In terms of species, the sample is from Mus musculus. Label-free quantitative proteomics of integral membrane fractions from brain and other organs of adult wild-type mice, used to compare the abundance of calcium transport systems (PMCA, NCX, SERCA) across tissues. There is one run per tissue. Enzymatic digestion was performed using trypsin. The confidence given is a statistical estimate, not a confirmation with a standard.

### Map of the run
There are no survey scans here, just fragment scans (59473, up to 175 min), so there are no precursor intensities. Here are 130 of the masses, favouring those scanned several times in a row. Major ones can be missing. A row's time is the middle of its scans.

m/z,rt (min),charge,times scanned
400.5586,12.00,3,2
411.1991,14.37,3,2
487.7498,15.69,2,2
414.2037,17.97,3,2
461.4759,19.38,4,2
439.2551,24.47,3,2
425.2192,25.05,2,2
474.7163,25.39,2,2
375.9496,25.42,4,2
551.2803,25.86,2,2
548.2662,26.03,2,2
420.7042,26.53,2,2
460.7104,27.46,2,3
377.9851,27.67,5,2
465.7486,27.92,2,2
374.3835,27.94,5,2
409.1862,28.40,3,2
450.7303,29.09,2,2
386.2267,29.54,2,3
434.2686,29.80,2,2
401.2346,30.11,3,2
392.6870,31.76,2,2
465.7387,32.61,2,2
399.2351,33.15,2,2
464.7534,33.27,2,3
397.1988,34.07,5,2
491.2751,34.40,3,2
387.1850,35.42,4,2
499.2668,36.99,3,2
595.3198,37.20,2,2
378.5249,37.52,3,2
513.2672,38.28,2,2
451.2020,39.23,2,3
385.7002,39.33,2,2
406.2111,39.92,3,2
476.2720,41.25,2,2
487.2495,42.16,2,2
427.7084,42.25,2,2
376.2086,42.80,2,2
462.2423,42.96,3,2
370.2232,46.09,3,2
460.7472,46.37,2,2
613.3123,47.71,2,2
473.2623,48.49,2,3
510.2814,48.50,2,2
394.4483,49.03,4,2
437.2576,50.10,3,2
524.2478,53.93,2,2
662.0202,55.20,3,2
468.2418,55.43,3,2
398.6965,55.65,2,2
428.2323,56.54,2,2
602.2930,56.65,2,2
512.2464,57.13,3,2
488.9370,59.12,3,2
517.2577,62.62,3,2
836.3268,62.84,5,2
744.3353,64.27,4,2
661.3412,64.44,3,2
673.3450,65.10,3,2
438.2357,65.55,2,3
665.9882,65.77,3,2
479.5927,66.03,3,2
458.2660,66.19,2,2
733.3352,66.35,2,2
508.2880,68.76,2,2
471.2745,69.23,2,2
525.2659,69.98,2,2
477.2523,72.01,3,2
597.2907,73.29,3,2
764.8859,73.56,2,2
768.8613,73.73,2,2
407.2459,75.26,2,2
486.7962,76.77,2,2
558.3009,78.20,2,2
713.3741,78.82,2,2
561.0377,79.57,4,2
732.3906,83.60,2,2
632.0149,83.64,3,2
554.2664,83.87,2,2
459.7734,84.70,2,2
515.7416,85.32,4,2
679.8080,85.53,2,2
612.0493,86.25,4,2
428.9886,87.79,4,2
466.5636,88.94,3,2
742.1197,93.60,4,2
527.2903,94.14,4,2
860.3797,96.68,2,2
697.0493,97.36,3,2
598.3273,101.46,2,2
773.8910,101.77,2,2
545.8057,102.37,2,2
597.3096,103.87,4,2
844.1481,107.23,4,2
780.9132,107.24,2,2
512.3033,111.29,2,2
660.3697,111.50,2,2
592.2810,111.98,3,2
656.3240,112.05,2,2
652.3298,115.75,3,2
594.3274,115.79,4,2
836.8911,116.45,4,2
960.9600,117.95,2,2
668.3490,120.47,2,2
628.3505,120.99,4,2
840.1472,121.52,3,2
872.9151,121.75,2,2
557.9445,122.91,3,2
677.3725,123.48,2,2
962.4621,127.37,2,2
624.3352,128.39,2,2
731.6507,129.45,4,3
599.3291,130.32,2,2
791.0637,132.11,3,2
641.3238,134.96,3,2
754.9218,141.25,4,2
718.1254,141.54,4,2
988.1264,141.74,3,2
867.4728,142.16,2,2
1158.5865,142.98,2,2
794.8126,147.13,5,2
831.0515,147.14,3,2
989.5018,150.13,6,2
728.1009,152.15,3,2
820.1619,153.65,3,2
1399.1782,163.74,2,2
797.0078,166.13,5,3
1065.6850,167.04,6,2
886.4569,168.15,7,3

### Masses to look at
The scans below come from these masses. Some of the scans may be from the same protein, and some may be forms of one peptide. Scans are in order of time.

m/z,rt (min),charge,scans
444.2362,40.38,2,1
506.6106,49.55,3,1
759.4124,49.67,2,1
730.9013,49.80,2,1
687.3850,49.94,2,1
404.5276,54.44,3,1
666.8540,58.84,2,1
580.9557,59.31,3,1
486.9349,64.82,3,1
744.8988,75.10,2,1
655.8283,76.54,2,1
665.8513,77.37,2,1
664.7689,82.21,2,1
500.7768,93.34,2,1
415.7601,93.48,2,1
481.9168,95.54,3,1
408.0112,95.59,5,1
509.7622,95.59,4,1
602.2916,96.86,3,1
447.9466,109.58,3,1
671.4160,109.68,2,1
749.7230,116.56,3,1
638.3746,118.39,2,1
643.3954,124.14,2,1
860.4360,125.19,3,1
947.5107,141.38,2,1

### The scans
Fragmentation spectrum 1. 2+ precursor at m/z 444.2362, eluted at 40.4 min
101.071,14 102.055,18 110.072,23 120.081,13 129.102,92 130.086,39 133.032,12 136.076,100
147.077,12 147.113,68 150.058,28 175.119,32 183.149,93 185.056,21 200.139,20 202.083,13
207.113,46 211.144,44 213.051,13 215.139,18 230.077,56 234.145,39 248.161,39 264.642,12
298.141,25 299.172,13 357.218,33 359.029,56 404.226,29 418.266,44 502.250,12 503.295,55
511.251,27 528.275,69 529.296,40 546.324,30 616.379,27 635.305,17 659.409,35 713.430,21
What each peak is:
528.28 b5
150.06 y1
511.25 b5-NH3
200.14 b2
101.07 imm Q
264.64 b5++
Best candidate: KAQ[Deamidated]AQPIM
Match probability: 30%
Next best: KAQAQ[Deamidated]PIM [25%]
Too few site-determining ions to place the modification firmly.
Protein: ATP synthase peripheral stalk subunit b, mitochondrial (Atp5pb, Q9CQQ7), if the peptide is right

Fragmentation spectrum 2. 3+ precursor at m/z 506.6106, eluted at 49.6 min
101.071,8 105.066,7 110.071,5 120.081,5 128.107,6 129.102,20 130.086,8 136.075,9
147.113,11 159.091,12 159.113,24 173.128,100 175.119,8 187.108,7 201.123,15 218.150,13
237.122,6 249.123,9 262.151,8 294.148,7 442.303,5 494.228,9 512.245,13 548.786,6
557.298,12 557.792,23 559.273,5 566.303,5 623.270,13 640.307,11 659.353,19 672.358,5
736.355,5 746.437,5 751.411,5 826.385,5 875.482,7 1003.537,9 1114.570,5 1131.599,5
What each peak is:
173.13 a2
159.11 internal SV-CO
557.79 y9-NH3++
129.10 y1-H2O
659.35 y11++
201.12 b2
218.15 y2
557.30 y9-H2O++
147.11 y1
1003.54 y8
101.07 imm Q
130.09 y1-NH3
875.48 y7
187.11 internal SV
746.44 y6
566.30 y9++
1114.57 y9-NH3
1131.60 y9
Best candidate: SISVQQEK[Carbamidomethyl]ETIAK
Match probability: 55%
Next best: SISVQQEKE[Carbamidomethyl]TIAK [15%]
Too few site-determining ions to place the modification firmly.
Protein: ATP synthase peripheral stalk subunit b, mitochondrial (Atp5pb, Q9CQQ7), if the peptide is right

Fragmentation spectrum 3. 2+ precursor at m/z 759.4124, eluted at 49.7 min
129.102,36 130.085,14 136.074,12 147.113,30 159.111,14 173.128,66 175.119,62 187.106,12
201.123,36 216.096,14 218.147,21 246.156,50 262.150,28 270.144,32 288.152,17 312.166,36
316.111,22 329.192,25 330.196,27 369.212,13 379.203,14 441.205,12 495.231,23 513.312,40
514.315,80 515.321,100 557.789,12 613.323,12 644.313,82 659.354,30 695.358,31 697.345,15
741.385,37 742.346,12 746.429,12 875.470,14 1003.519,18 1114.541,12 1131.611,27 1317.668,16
What each peak is:
173.13 a2
201.12 b2
129.10 y1-H2O
270.14 b3-H2O
659.35 y11++
147.11 y1
1131.61 y9
218.15 y2
1003.52 y8
288.15 b3
1317.67 y11
130.09 y1-NH3
875.47 y7
369.21 b4-H2O
557.79 y9-NH3++
746.43 y6
Best candidate: SISVQQEK[Carbamidomethyl]ETIAK
Match probability: 55%
Next best: SISVQQEKE[Carbamidomethyl]TIAK [15%]
Too few site-determining ions to place the modification firmly.
Protein: ATP synthase peripheral stalk subunit b, mitochondrial (Atp5pb, Q9CQQ7), if the peptide is right

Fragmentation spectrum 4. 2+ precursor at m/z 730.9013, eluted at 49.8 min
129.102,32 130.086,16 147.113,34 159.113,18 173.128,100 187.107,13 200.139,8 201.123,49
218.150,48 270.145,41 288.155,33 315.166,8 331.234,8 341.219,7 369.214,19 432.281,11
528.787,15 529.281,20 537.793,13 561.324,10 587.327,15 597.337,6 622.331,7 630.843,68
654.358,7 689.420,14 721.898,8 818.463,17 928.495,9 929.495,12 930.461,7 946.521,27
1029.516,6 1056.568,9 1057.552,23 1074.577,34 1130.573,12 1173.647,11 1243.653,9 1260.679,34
What each peak is:
173.13 a2
630.84 y11++
201.12 b2
218.15 y2
270.15 b3-H2O
147.11 y1
1260.68 y11
1074.58 y9
288.16 b3
129.10 y1-H2O
946.52 y8
1057.55 y9-NH3
529.28 y9-NH3++
369.21 b4-H2O
159.11 internal SV-CO
818.46 y7
130.09 y1-NH3
587.33 y10++
528.79 y9-H2O++
689.42 y6
187.11 internal SV
537.79 y9++
1130.57 b10
929.50 y8-NH3
432.28 y4
1173.65 y10
561.32 y5
1056.57 y9-H2O
1243.65 b11
315.17 internal SVQ
331.23 y3
200.14 y2-H2O
721.90 prec-H2O++
622.33 b11++
1029.52 b9
Best candidate: SISVQQEKETIAK
Match probability: 99%
Protein: ATP synthase peripheral stalk subunit b, mitochondrial (Atp5pb, Q9CQQ7)

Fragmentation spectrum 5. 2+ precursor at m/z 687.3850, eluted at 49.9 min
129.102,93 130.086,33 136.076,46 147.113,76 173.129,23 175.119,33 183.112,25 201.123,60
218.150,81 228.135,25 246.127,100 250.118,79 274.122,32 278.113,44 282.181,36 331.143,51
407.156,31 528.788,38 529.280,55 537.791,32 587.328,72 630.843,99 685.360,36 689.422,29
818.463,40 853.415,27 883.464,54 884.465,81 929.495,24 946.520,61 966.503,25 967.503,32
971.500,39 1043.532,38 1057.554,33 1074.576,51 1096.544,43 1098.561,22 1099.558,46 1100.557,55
Against scan 4, the neutral mass is about 87.03 Da lighter. Shared peaks include scan 4's y2, y6, y7, y8, y9, y9++, y10++ and y11++. Shifted by that mass: scan 4's b3 to 201.12 (b2 here), b10 to 1043.53 (b9 here).
What each peak is:
630.84 y11++
129.10 y1-H2O
218.15 y2
147.11 y1
587.33 y10++
946.52 y8
201.12 b2
529.28 y9-NH3++
1074.58 y9
818.46 y7
1043.53 b9
528.79 y9-H2O++
282.18 b3-H2O
1057.55 y9-NH3
130.09 y1-NH3
537.79 y9++
689.42 y6
228.14 internal VQ
183.11 b2-H2O
929.50 y8-NH3
173.13 a2
Best candidate: ISVQQEKETIAK
Match probability: 99%
Protein: ATP synthase peripheral stalk subunit b, mitochondrial (Atp5pb, Q9CQQ7)

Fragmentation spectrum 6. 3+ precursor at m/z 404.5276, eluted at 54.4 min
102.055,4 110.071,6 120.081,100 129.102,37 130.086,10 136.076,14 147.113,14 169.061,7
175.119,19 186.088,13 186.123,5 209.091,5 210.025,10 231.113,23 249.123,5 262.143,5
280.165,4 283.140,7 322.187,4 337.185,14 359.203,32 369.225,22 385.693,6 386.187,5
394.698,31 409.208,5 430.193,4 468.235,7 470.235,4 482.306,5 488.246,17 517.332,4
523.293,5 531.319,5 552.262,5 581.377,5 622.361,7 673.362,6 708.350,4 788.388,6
What each peak is: nothing assigned
Best candidate: no confident match

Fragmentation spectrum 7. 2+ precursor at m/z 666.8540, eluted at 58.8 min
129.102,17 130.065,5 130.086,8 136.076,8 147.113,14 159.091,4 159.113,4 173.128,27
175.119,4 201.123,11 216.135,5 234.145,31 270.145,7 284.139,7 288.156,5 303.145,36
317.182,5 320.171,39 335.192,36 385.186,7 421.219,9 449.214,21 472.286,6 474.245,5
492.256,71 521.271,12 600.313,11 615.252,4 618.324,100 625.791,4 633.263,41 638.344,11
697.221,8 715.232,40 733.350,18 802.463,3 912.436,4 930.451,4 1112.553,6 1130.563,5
What each peak is:
173.13 a2
201.12 b2
270.15 b3-H2O
1112.55 b10-H2O
1130.56 b10
288.16 b3
Best candidate: SISVQQEKETIA
Match probability: 25%
Next best: ISSSQQENRRK [25%]
Different peptides fit this precursor.
Protein: ATP synthase peripheral stalk subunit b, mitochondrial (Atp5pb, Q9CQQ7), if the peptide is right

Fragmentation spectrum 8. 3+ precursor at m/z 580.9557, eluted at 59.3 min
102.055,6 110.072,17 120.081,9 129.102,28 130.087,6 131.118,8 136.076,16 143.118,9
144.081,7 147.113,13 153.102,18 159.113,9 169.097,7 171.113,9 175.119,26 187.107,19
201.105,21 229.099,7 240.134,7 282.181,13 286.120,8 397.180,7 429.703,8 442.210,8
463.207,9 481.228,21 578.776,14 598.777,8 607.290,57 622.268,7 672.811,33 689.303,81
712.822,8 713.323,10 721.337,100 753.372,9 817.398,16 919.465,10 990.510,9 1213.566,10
What each peak is:
721.34 y12++
689.30 y5
607.29 y10++
672.81 y11++
175.12 y1
201.11 internal PM-CO
481.23 y12+++
187.11 b2
817.40 y6
578.78 y9++
282.18 b3-H2O
713.32 y12-NH3++ isotope
1213.57 y10
159.11 a2
463.21 y3
712.82 y12-NH3++
598.78 y10-NH3++
286.12 internal PMG
229.10 internal PM
169.10 b2-H2O
397.18 internal GPNQ
102.06 imm E
Best candidate: VSIPMGPNQKPEQC[Carbamidomethyl]R
Match probability: 99%
Protein: Solute carrier family 22 member 22 (Slc22a22, Q8R0S9)

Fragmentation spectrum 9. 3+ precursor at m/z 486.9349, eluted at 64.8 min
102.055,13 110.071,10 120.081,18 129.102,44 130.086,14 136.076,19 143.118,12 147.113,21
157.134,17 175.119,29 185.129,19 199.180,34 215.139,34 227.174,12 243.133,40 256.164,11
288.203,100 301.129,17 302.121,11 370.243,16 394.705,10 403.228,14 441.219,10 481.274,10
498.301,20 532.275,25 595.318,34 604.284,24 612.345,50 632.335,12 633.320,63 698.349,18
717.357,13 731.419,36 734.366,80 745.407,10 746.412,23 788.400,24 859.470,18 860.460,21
What each peak is:
288.20 y2
734.37 y6
633.32 y5
612.35 b6
215.14 internal LT
595.32 b6-NH3
175.12 y1
532.28 y4
498.30 b5
185.13 internal IA
157.13 internal IA-CO
370.24 b4
403.23 y3
102.06 imm E
481.27 b5-NH3
Best candidate: KGIAQNLTTEDLR
Match probability: 99%
Protein: Solute carrier family 22 member 22 (Slc22a22, Q8R0S9)

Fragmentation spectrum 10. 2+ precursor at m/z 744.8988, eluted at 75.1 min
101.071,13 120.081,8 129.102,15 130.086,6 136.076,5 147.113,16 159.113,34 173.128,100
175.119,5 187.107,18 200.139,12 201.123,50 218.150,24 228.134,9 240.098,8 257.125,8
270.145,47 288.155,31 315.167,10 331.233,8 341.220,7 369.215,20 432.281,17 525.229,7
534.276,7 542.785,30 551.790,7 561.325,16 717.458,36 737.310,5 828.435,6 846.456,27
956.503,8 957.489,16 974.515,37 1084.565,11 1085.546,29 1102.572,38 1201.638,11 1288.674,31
Against scan 4, the neutral mass is about 28.00 Da heavier. Shared peaks include scan 4's b2, b3, y1, y2, y3, y4 and y5. Shifted by that mass, divided by the ion's charge: that scan's y7 to 846.46, y8 to 974.52, y9 to 1102.57, y9++ to 551.79, y10 to 1201.64.
What each peak is:
173.13 a2
201.12 b2
270.15 b3-H2O
1102.57 y9
974.52 y8
159.11 internal SV-CO
288.16 b3
1288.67 y11
542.79 y9-H2O++
1085.55 y9-NH3
846.46 y7
218.15 y2
369.22 b4-H2O
187.11 internal SV
432.28 y4
957.49 y8-NH3
147.11 y1
561.33 y5
129.10 y1-H2O
101.07 imm Q
200.14 y2-H2O
1201.64 y10
1084.57 y9-H2O
315.17 internal SVQ
228.13 internal VQ
331.23 y3
956.50 y8-H2O
257.13 internal QQ
551.79 y9++
130.09 y1-NH3
Best candidate: SISVQQEK[Formyl]ETIAK
Match probability: 90%
Protein: ATP synthase peripheral stalk subunit b, mitochondrial (Atp5pb, Q9CQQ7)

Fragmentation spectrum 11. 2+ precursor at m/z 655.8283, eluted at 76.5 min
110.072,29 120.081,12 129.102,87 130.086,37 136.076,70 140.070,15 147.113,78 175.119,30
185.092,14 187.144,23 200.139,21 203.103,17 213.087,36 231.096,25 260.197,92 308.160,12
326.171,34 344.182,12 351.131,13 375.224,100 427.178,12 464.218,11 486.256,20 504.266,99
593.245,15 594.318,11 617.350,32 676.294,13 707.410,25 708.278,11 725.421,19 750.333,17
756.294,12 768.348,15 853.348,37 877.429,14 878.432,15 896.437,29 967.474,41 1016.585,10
What each peak is:
375.22 y3
504.27 y4
260.20 y2
129.10 y1-H2O
147.11 y1
967.47 y8
130.09 y1-NH3
213.09 b2-H2O
326.17 b3-H2O
617.35 y5
896.44 y7
231.10 b2
200.14 internal AK
486.26 y4-H2O
203.10 a2
750.33 y6-H2O
768.35 y6
878.43 y7-H2O
351.13 internal AKC[Trioxidation]
676.29 b6-H2O
344.18 b3
464.22 internal IAKC[Trioxidation]
Best candidate: ETIAKC[Trioxidation]IEDLK
Match probability: 90%
Protein: ATP synthase peripheral stalk subunit b, mitochondrial (Atp5pb, Q9CQQ7)

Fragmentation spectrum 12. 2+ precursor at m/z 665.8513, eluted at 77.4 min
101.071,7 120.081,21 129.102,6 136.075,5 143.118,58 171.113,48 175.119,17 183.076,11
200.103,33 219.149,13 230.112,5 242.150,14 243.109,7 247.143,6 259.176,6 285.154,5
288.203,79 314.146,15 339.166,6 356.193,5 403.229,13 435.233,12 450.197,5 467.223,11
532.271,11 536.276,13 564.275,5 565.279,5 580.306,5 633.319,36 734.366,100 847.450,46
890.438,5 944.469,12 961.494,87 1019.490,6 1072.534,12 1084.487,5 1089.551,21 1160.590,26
Against scan 9, this peptide measures about 128.09 Da lighter. The peaks in common include that scan's y1, y2, y3, y4, y5 and y6. Shifted by that mass: that scan's b4 to 242.15 (b3 here).
What each peak is:
734.37 y6
961.49 y8
288.20 y2
143.12 a2
171.11 b2
847.45 y7
633.32 y5
200.10 internal AQ
1160.59 y10
1089.55 y9
175.12 y1
314.15 internal AQN
242.15 b3
403.23 y3
536.28 y9-H2O++
944.47 y8-NH3
1072.53 y9-NH3
467.22 b5-NH3
532.27 y4
101.07 imm Q
243.11 internal QN
580.31 b6-NH3
356.19 internal QNL
Best candidate: GIAQNLTTEDLR
Match probability: 99%
Protein: Solute carrier family 22 member 22 (Slc22a22, Q8R0S9)

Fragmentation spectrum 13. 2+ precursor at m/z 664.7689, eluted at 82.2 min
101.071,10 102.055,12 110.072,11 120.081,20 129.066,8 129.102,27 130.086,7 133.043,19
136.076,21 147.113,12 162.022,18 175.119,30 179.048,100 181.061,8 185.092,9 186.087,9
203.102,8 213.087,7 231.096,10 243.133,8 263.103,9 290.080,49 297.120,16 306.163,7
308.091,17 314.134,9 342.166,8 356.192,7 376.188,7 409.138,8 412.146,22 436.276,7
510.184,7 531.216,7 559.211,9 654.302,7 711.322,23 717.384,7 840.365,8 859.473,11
What each peak is:
179.05 y1
290.08 y2-H2O
412.15 b4-H2O
120.08 imm F
133.04 imm C(cam)
308.09 y2
297.12 b3-H2O
102.06 a1
231.10 internal ET
101.07 imm Q
186.09 internal GQ
185.09 internal TT-H2O
559.21 b5-H2O
263.10 internal DF
409.14 y3
243.13 internal LE
203.10 internal TT
376.19 internal DFL
510.18 y4
213.09 internal ET-H2O
Best candidate: EGQDFLETTEC[Carbamidomethyl]
Match probability: 90%
Protein: Solute carrier family 22 member 22 (Slc22a22, Q8R0S9)

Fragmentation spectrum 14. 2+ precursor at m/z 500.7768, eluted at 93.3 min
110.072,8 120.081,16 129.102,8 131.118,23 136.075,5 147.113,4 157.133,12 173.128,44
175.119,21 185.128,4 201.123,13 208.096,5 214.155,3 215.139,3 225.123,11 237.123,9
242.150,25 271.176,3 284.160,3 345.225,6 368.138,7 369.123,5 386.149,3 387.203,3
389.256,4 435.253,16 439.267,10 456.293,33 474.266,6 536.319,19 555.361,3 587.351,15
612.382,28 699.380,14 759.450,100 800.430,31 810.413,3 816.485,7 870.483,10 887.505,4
What each peak is:
173.13 a2
800.43 y6
175.12 y1
536.32 y4
120.08 imm F
699.38 y5
201.12 b2
136.08 imm Y
271.18 y2-NH3
284.16 b3-H2O
Best candidate: SLTYFTIR
Match probability: 99%
Protein: Solute carrier family 22 member 22 (Slc22a22, Q8R0S9)
Probably mixed in: IQFGVPLAR (2+), giving b2 242.15, y4 456.29, y5 555.36, y6 612.38, y7 759.45, y8 887.51

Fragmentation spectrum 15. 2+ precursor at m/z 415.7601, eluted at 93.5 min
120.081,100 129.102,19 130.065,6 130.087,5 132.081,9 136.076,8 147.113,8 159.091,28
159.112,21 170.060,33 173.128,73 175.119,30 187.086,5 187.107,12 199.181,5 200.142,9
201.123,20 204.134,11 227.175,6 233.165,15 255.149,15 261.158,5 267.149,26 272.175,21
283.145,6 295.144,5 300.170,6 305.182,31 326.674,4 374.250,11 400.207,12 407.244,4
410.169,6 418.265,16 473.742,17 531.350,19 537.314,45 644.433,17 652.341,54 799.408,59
What each peak is:
305.18 y3
159.09 imm W
272.18 a2
201.12 y4-NH3++
531.35 y5
129.10 y1-H2O
644.43 y6
418.27 y4
187.11 y2-NH3
204.13 y2
147.11 y1
300.17 b2
130.09 y1-NH3
407.24 prec-NH3++
Best candidate: WLIITGK
Match probability: 99%
Protein: Solute carrier family 22 member 22 (Slc22a22, Q8R0S9)
Probably mixed in: VSIFFDYAKR (3+), giving y1 175.12, y3 374.25, y4 537.31, y5 652.34, y6 799.41

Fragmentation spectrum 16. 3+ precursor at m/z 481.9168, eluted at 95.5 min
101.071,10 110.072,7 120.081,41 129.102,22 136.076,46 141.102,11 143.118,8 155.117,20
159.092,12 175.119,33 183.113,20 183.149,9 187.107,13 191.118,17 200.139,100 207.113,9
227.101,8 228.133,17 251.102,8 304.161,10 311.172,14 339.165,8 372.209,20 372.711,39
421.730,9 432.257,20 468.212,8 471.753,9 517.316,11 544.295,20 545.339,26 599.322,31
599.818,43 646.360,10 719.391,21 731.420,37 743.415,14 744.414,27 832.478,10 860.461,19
What each peak is:
136.08 imm Y
120.08 imm F
129.10 y1-H2O
719.39 y6
832.48 y7
251.10 a2
Best candidate: YDVSFITDEVKK
Match probability: 60%
Protein: Microsomal triglyceride transfer protein large subunit (Mttp, O08601), if the peptide is right
Probably mixed in: NIQGGLEWLKER (3+), giving y1 175.12, b2 228.13, y2 304.16, y3 432.26, y4 545.34, y5 731.42, y6 860.46

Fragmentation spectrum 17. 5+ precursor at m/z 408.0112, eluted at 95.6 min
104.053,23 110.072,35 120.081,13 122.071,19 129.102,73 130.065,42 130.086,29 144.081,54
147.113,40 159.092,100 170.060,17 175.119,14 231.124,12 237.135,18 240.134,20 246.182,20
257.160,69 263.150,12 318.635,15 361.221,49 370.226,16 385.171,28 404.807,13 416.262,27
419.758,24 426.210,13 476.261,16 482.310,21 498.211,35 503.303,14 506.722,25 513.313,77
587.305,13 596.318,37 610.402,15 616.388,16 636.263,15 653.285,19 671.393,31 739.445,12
What each peak is:
159.09 imm W
129.10 y1-H2O
361.22 y6-H2O++
147.11 y1
498.21 b4-H2O
110.07 imm H
130.09 y1-NH3
506.72 b8++
419.76 y7++
104.05 imm M
482.31 y4
240.13 b2-H2O
246.18 y2
653.29 b5
237.14 internal HV
370.23 y6++
610.40 y5
318.64 b5-NH3++
636.26 b5-NH3
739.45 y6
Best candidate: KEEEHMIDWVEKHVVK
Match probability: 99%
Protein: ATP synthase peripheral stalk subunit b, mitochondrial (Atp5pb, Q9CQQ7)

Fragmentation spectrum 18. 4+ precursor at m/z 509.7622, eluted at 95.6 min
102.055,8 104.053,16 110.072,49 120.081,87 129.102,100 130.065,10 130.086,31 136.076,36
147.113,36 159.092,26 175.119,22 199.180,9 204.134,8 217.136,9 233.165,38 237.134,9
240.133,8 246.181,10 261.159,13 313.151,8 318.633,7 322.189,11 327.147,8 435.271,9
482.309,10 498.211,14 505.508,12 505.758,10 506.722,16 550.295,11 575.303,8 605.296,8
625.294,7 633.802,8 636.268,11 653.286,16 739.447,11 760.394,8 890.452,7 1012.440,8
Same neutral mass as scan 17, at another charge and at about the same time. The peaks in common include that scan's b5, b8++, y1, y2, y4 and y6.
What each peak is:
129.10 y1-H2O
110.07 imm H
147.11 y1
130.09 y1-NH3
159.09 imm W
653.29 b5
104.05 imm M
506.72 b8++
505.51 prec-NH3++++
636.27 b5-NH3
739.45 y6
246.18 y2
482.31 y4
505.76 prec-NH3++++ isotope
1012.44 b8
240.13 b2-H2O
327.15 b5++
102.06 imm E
625.29 a5
318.63 b5-NH3++
Best candidate: KEEEHMIDWVEKHVVK
Match probability: 90%
Protein: ATP synthase peripheral stalk subunit b, mitochondrial (Atp5pb, Q9CQQ7)

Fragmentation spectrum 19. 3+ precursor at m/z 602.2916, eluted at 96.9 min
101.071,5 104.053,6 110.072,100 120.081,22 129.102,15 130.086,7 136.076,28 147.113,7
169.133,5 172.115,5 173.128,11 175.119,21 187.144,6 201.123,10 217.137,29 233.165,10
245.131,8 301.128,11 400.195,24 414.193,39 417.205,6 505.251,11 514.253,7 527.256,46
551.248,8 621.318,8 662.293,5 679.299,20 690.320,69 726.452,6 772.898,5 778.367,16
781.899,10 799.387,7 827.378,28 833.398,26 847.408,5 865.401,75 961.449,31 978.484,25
What each peak is:
110.07 imm H
865.40 y7
690.32 b5
527.26 b4
414.19 b6++
961.45 y8-NH3
136.08 imm Y
827.38 b6
978.48 y8
175.12 y1
679.30 y5
778.37 y6
173.13 internal IS-CO
505.25 b8-H2O++
301.13 internal YH
201.12 internal IS
799.39 a6
514.25 b8++
104.05 imm M
101.07 imm Q
Best candidate: [Formyl]-NRLDYHISVQNMMR
Match probability: 80%
Protein: ATP synthase peripheral stalk subunit b, mitochondrial (Atp5pb, Q9CQQ7), if the peptide is right

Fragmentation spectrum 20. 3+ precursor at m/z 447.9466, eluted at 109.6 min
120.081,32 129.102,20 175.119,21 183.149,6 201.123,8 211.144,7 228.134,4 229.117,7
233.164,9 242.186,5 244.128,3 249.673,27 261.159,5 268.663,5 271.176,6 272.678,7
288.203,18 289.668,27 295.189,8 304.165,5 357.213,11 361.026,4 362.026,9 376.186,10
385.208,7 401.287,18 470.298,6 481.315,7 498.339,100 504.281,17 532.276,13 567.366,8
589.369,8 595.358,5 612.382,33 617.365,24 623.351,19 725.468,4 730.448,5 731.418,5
What each peak is:
498.34 y4
612.38 y5
120.08 imm F
249.67 y4++
617.37 b5
175.12 y1
288.20 y2
401.29 y3
504.28 internal KDIF
357.21 b3
376.19 internal DIF
233.16 internal IF-CO
589.37 a5
201.12 internal DI-CO
211.14 internal PL
481.32 y4-NH3
229.12 internal DI
183.15 internal PL-CO
271.18 y2-NH3
470.30 b4
242.19 b2
261.16 internal IF
595.36 y5-NH3
730.45 b6
725.47 y6
228.13 internal IN
244.13 internal KD
Best candidate: IKDIFINPLIR
Match probability: 99%
Protein: Solute carrier family 22 member 22 (Slc22a22, Q8R0S9)

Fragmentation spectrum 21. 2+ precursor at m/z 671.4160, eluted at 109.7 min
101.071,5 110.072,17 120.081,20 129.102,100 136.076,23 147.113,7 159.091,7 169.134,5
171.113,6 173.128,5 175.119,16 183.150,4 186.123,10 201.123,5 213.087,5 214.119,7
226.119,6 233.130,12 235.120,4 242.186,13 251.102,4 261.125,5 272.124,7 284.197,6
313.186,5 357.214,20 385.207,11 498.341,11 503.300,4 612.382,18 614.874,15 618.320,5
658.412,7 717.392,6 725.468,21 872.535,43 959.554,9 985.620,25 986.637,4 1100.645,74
The same neutral mass as scan 20, at another charge and at about the same time. The peaks in common include scan 20's b2, b3, y1, y4, y5 and y6.
What each peak is:
1100.65 y9
872.54 y7
985.62 y8
725.47 y6
357.21 b3
120.08 imm F
612.38 y5
175.12 y1
614.87 y10++
242.19 b2
498.34 y4
Best candidate: IKDIFINPLIR
Match probability: 99%
Protein: Solute carrier family 22 member 22 (Slc22a22, Q8R0S9)

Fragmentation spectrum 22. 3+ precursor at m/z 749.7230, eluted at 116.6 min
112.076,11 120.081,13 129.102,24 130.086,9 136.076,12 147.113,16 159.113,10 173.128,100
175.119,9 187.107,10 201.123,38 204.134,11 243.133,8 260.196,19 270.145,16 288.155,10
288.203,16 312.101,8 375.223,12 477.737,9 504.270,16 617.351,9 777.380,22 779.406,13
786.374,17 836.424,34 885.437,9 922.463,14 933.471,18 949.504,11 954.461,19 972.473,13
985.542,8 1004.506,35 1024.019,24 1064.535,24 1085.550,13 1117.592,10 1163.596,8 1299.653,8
Compared with scan 10, the neutral mass is about 758.36 Da heavier. The peaks in common include that scan's b2, b3 and y1.
What each peak is:
173.13 a2
201.12 b2
1004.51 y8
129.10 y1-H2O
1024.02 y17++
777.38 y6
260.20 y2
933.47 y7
270.15 b3-H2O
147.11 y1
504.27 y4
922.46 y15-NH3++
375.22 y3
187.11 internal SV
288.16 b3
1117.59 y9
159.11 internal SV-CO
617.35 y5
130.09 y1-NH3
243.13 internal IE
Best candidate: SISVQQEKETIAK[Formyl]C[Carbamidomethyl]IEDLK
Match probability: 90%
Protein: ATP synthase peripheral stalk subunit b, mitochondrial (Atp5pb, Q9CQQ7)

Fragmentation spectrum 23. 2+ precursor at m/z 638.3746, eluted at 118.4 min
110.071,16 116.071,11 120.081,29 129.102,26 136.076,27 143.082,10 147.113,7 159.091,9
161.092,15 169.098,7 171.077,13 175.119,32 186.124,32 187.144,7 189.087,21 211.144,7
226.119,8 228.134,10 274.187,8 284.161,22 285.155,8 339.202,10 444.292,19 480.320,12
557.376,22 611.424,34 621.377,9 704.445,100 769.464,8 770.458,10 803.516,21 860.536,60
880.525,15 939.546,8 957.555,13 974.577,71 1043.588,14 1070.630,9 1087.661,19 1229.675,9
What each peak is:
704.45 y6
974.58 y9
860.54 y8
175.12 y1
120.08 imm F
557.38 y5
284.16 b3-H2O
803.52 y7
189.09 b2
444.29 y4
1087.66 y10
161.09 a2
957.56 y9-NH3
171.08 b2-H2O
228.13 internal LN
1070.63 y10-NH3
285.16 internal LNG
274.19 y2
Best candidate: STLNGVFLAVVR
Match probability: 99%
Protein: Solute carrier family 22 member 22 (Slc22a22, Q8R0S9)

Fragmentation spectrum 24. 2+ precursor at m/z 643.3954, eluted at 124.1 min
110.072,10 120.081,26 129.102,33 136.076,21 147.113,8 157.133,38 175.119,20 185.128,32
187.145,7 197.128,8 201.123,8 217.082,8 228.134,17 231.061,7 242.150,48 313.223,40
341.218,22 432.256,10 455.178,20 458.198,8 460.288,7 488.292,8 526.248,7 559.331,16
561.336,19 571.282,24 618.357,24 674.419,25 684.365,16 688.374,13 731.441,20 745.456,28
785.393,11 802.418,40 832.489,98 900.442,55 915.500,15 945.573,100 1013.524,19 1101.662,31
What each peak is:
945.57 y9
832.49 y8
242.15 b3
313.22 a4
157.13 a2
185.13 b2
1101.66 y11
745.46 y7
674.42 y6
341.22 b4
175.12 y1
561.34 y5
228.13 internal AGV
201.12 internal LS
460.29 y4
Best candidate: LAGVLSALTLATR
Match probability: 99%
Protein: Solute carrier family 22 member 22 (Slc22a22, Q8R0S9)

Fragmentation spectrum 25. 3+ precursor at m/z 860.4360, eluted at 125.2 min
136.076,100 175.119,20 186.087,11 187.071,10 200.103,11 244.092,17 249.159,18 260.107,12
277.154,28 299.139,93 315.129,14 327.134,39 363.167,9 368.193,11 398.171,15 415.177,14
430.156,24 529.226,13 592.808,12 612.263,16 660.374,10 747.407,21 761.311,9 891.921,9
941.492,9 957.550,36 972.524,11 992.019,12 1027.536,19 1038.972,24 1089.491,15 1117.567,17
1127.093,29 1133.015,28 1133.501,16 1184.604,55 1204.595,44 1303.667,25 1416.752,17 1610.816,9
What each peak is:
136.08 imm Y
299.14 a2
1204.60 y11
327.13 b2
1127.09 y22++
1303.67 y12
747.41 y7
175.12 y1
1027.54 y20++
1416.75 y13
1117.57 y10
398.17 b3
992.02 y19++
200.10 internal AQ
660.37 y6
363.17 internal YAQ
941.49 y18++
1610.82 y15
Best candidate: YYAQATSLAGHLVSC[Carbamidomethyl]PLSGIISDR
Match probability: 99%
Protein: Solute carrier family 22 member 22 (Slc22a22, Q8R0S9)

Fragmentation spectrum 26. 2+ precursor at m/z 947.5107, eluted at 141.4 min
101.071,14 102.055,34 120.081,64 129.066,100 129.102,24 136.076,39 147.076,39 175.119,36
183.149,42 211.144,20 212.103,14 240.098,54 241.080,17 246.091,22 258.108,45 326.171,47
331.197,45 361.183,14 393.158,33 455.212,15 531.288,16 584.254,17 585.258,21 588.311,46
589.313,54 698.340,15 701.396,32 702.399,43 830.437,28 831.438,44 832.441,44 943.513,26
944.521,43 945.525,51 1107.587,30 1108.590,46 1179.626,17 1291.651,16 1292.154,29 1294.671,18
What each peak is:
120.08 imm F
1108.59 b9
331.20 y3
393.16 b3
830.44 b7-H2O
129.10 y1-H2O
246.09 b2
101.07 imm Q
Best candidate: NMFLTQIFLGAIDVPSK
Match probability: 90%
Protein: Solute carrier family 22 member 22 (Slc22a22, Q8R0S9)

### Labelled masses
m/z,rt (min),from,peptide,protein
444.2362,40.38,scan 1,KAQ[Deamidated]AQPIM (only a guess),"Atp5pb, if the peptide is right"
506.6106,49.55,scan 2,SISVQQEK[Carbamidomethyl]ETIAK (uncertain),"Atp5pb, if the peptide is right"
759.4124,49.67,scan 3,SISVQQEK[Carbamidomethyl]ETIAK (uncertain),"Atp5pb, if the peptide is right"
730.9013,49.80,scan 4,SISVQQEKETIAK,Atp5pb
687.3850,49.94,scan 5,ISVQQEKETIAK,Atp5pb
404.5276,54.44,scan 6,unknown,-
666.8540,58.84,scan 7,SISVQQEKETIA (only a guess),"Atp5pb, if the peptide is right"
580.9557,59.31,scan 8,VSIPMGPNQKPEQC[Carbamidomethyl]R,Slc22a22
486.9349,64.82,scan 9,KGIAQNLTTEDLR,Slc22a22
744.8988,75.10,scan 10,SISVQQEK[Formyl]ETIAK,Atp5pb
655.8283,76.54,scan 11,ETIAKC[Trioxidation]IEDLK,Atp5pb
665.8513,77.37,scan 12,GIAQNLTTEDLR,Slc22a22
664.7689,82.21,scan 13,EGQDFLETTEC[Carbamidomethyl],Slc22a22
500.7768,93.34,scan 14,SLTYFTIR,Slc22a22
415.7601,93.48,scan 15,WLIITGK,Slc22a22
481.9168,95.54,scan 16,YDVSFITDEVKK (uncertain),"Mttp, if the peptide is right"
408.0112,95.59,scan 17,KEEEHMIDWVEKHVVK,Atp5pb
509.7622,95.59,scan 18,KEEEHMIDWVEKHVVK,Atp5pb
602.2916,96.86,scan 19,[Formyl]-NRLDYHISVQNMMR (uncertain),"Atp5pb, if the peptide is right"
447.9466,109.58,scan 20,IKDIFINPLIR,Slc22a22
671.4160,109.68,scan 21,IKDIFINPLIR,Slc22a22
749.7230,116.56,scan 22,SISVQQEKETIAK[Formyl]C[Carbamidomethyl]IEDLK,Atp5pb
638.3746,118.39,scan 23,STLNGVFLAVVR,Slc22a22
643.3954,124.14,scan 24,LAGVLSALTLATR,Slc22a22
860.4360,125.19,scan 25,YYAQATSLAGHLVSC[Carbamidomethyl]PLSGIISDR,Slc22a22
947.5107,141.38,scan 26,NMFLTQIFLGAIDVPSK,Slc22a22

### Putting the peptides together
- Scans 4, 5, 10, 11, 17, 18 and 22: 5 peptides of ATP synthase peripheral stalk subunit b, mitochondrial (Atp5pb, Q9CQQ7). These scans cover residues 210-244 of its 256 residues. Scans 1, 2, 3, 7 and 19 may belong here too.
- Scans 8, 9, 12, 13, 14, 15, 20, 21, 23, 24, 25 and 26: 11 peptides of Solute carrier family 22 member 22 (Slc22a22, Q8R0S9). These scans cover residues 74-88, 145-168, 284-290, 308-320, 336-346, 376-400, 465-489 and 544-554 of its 554 residues.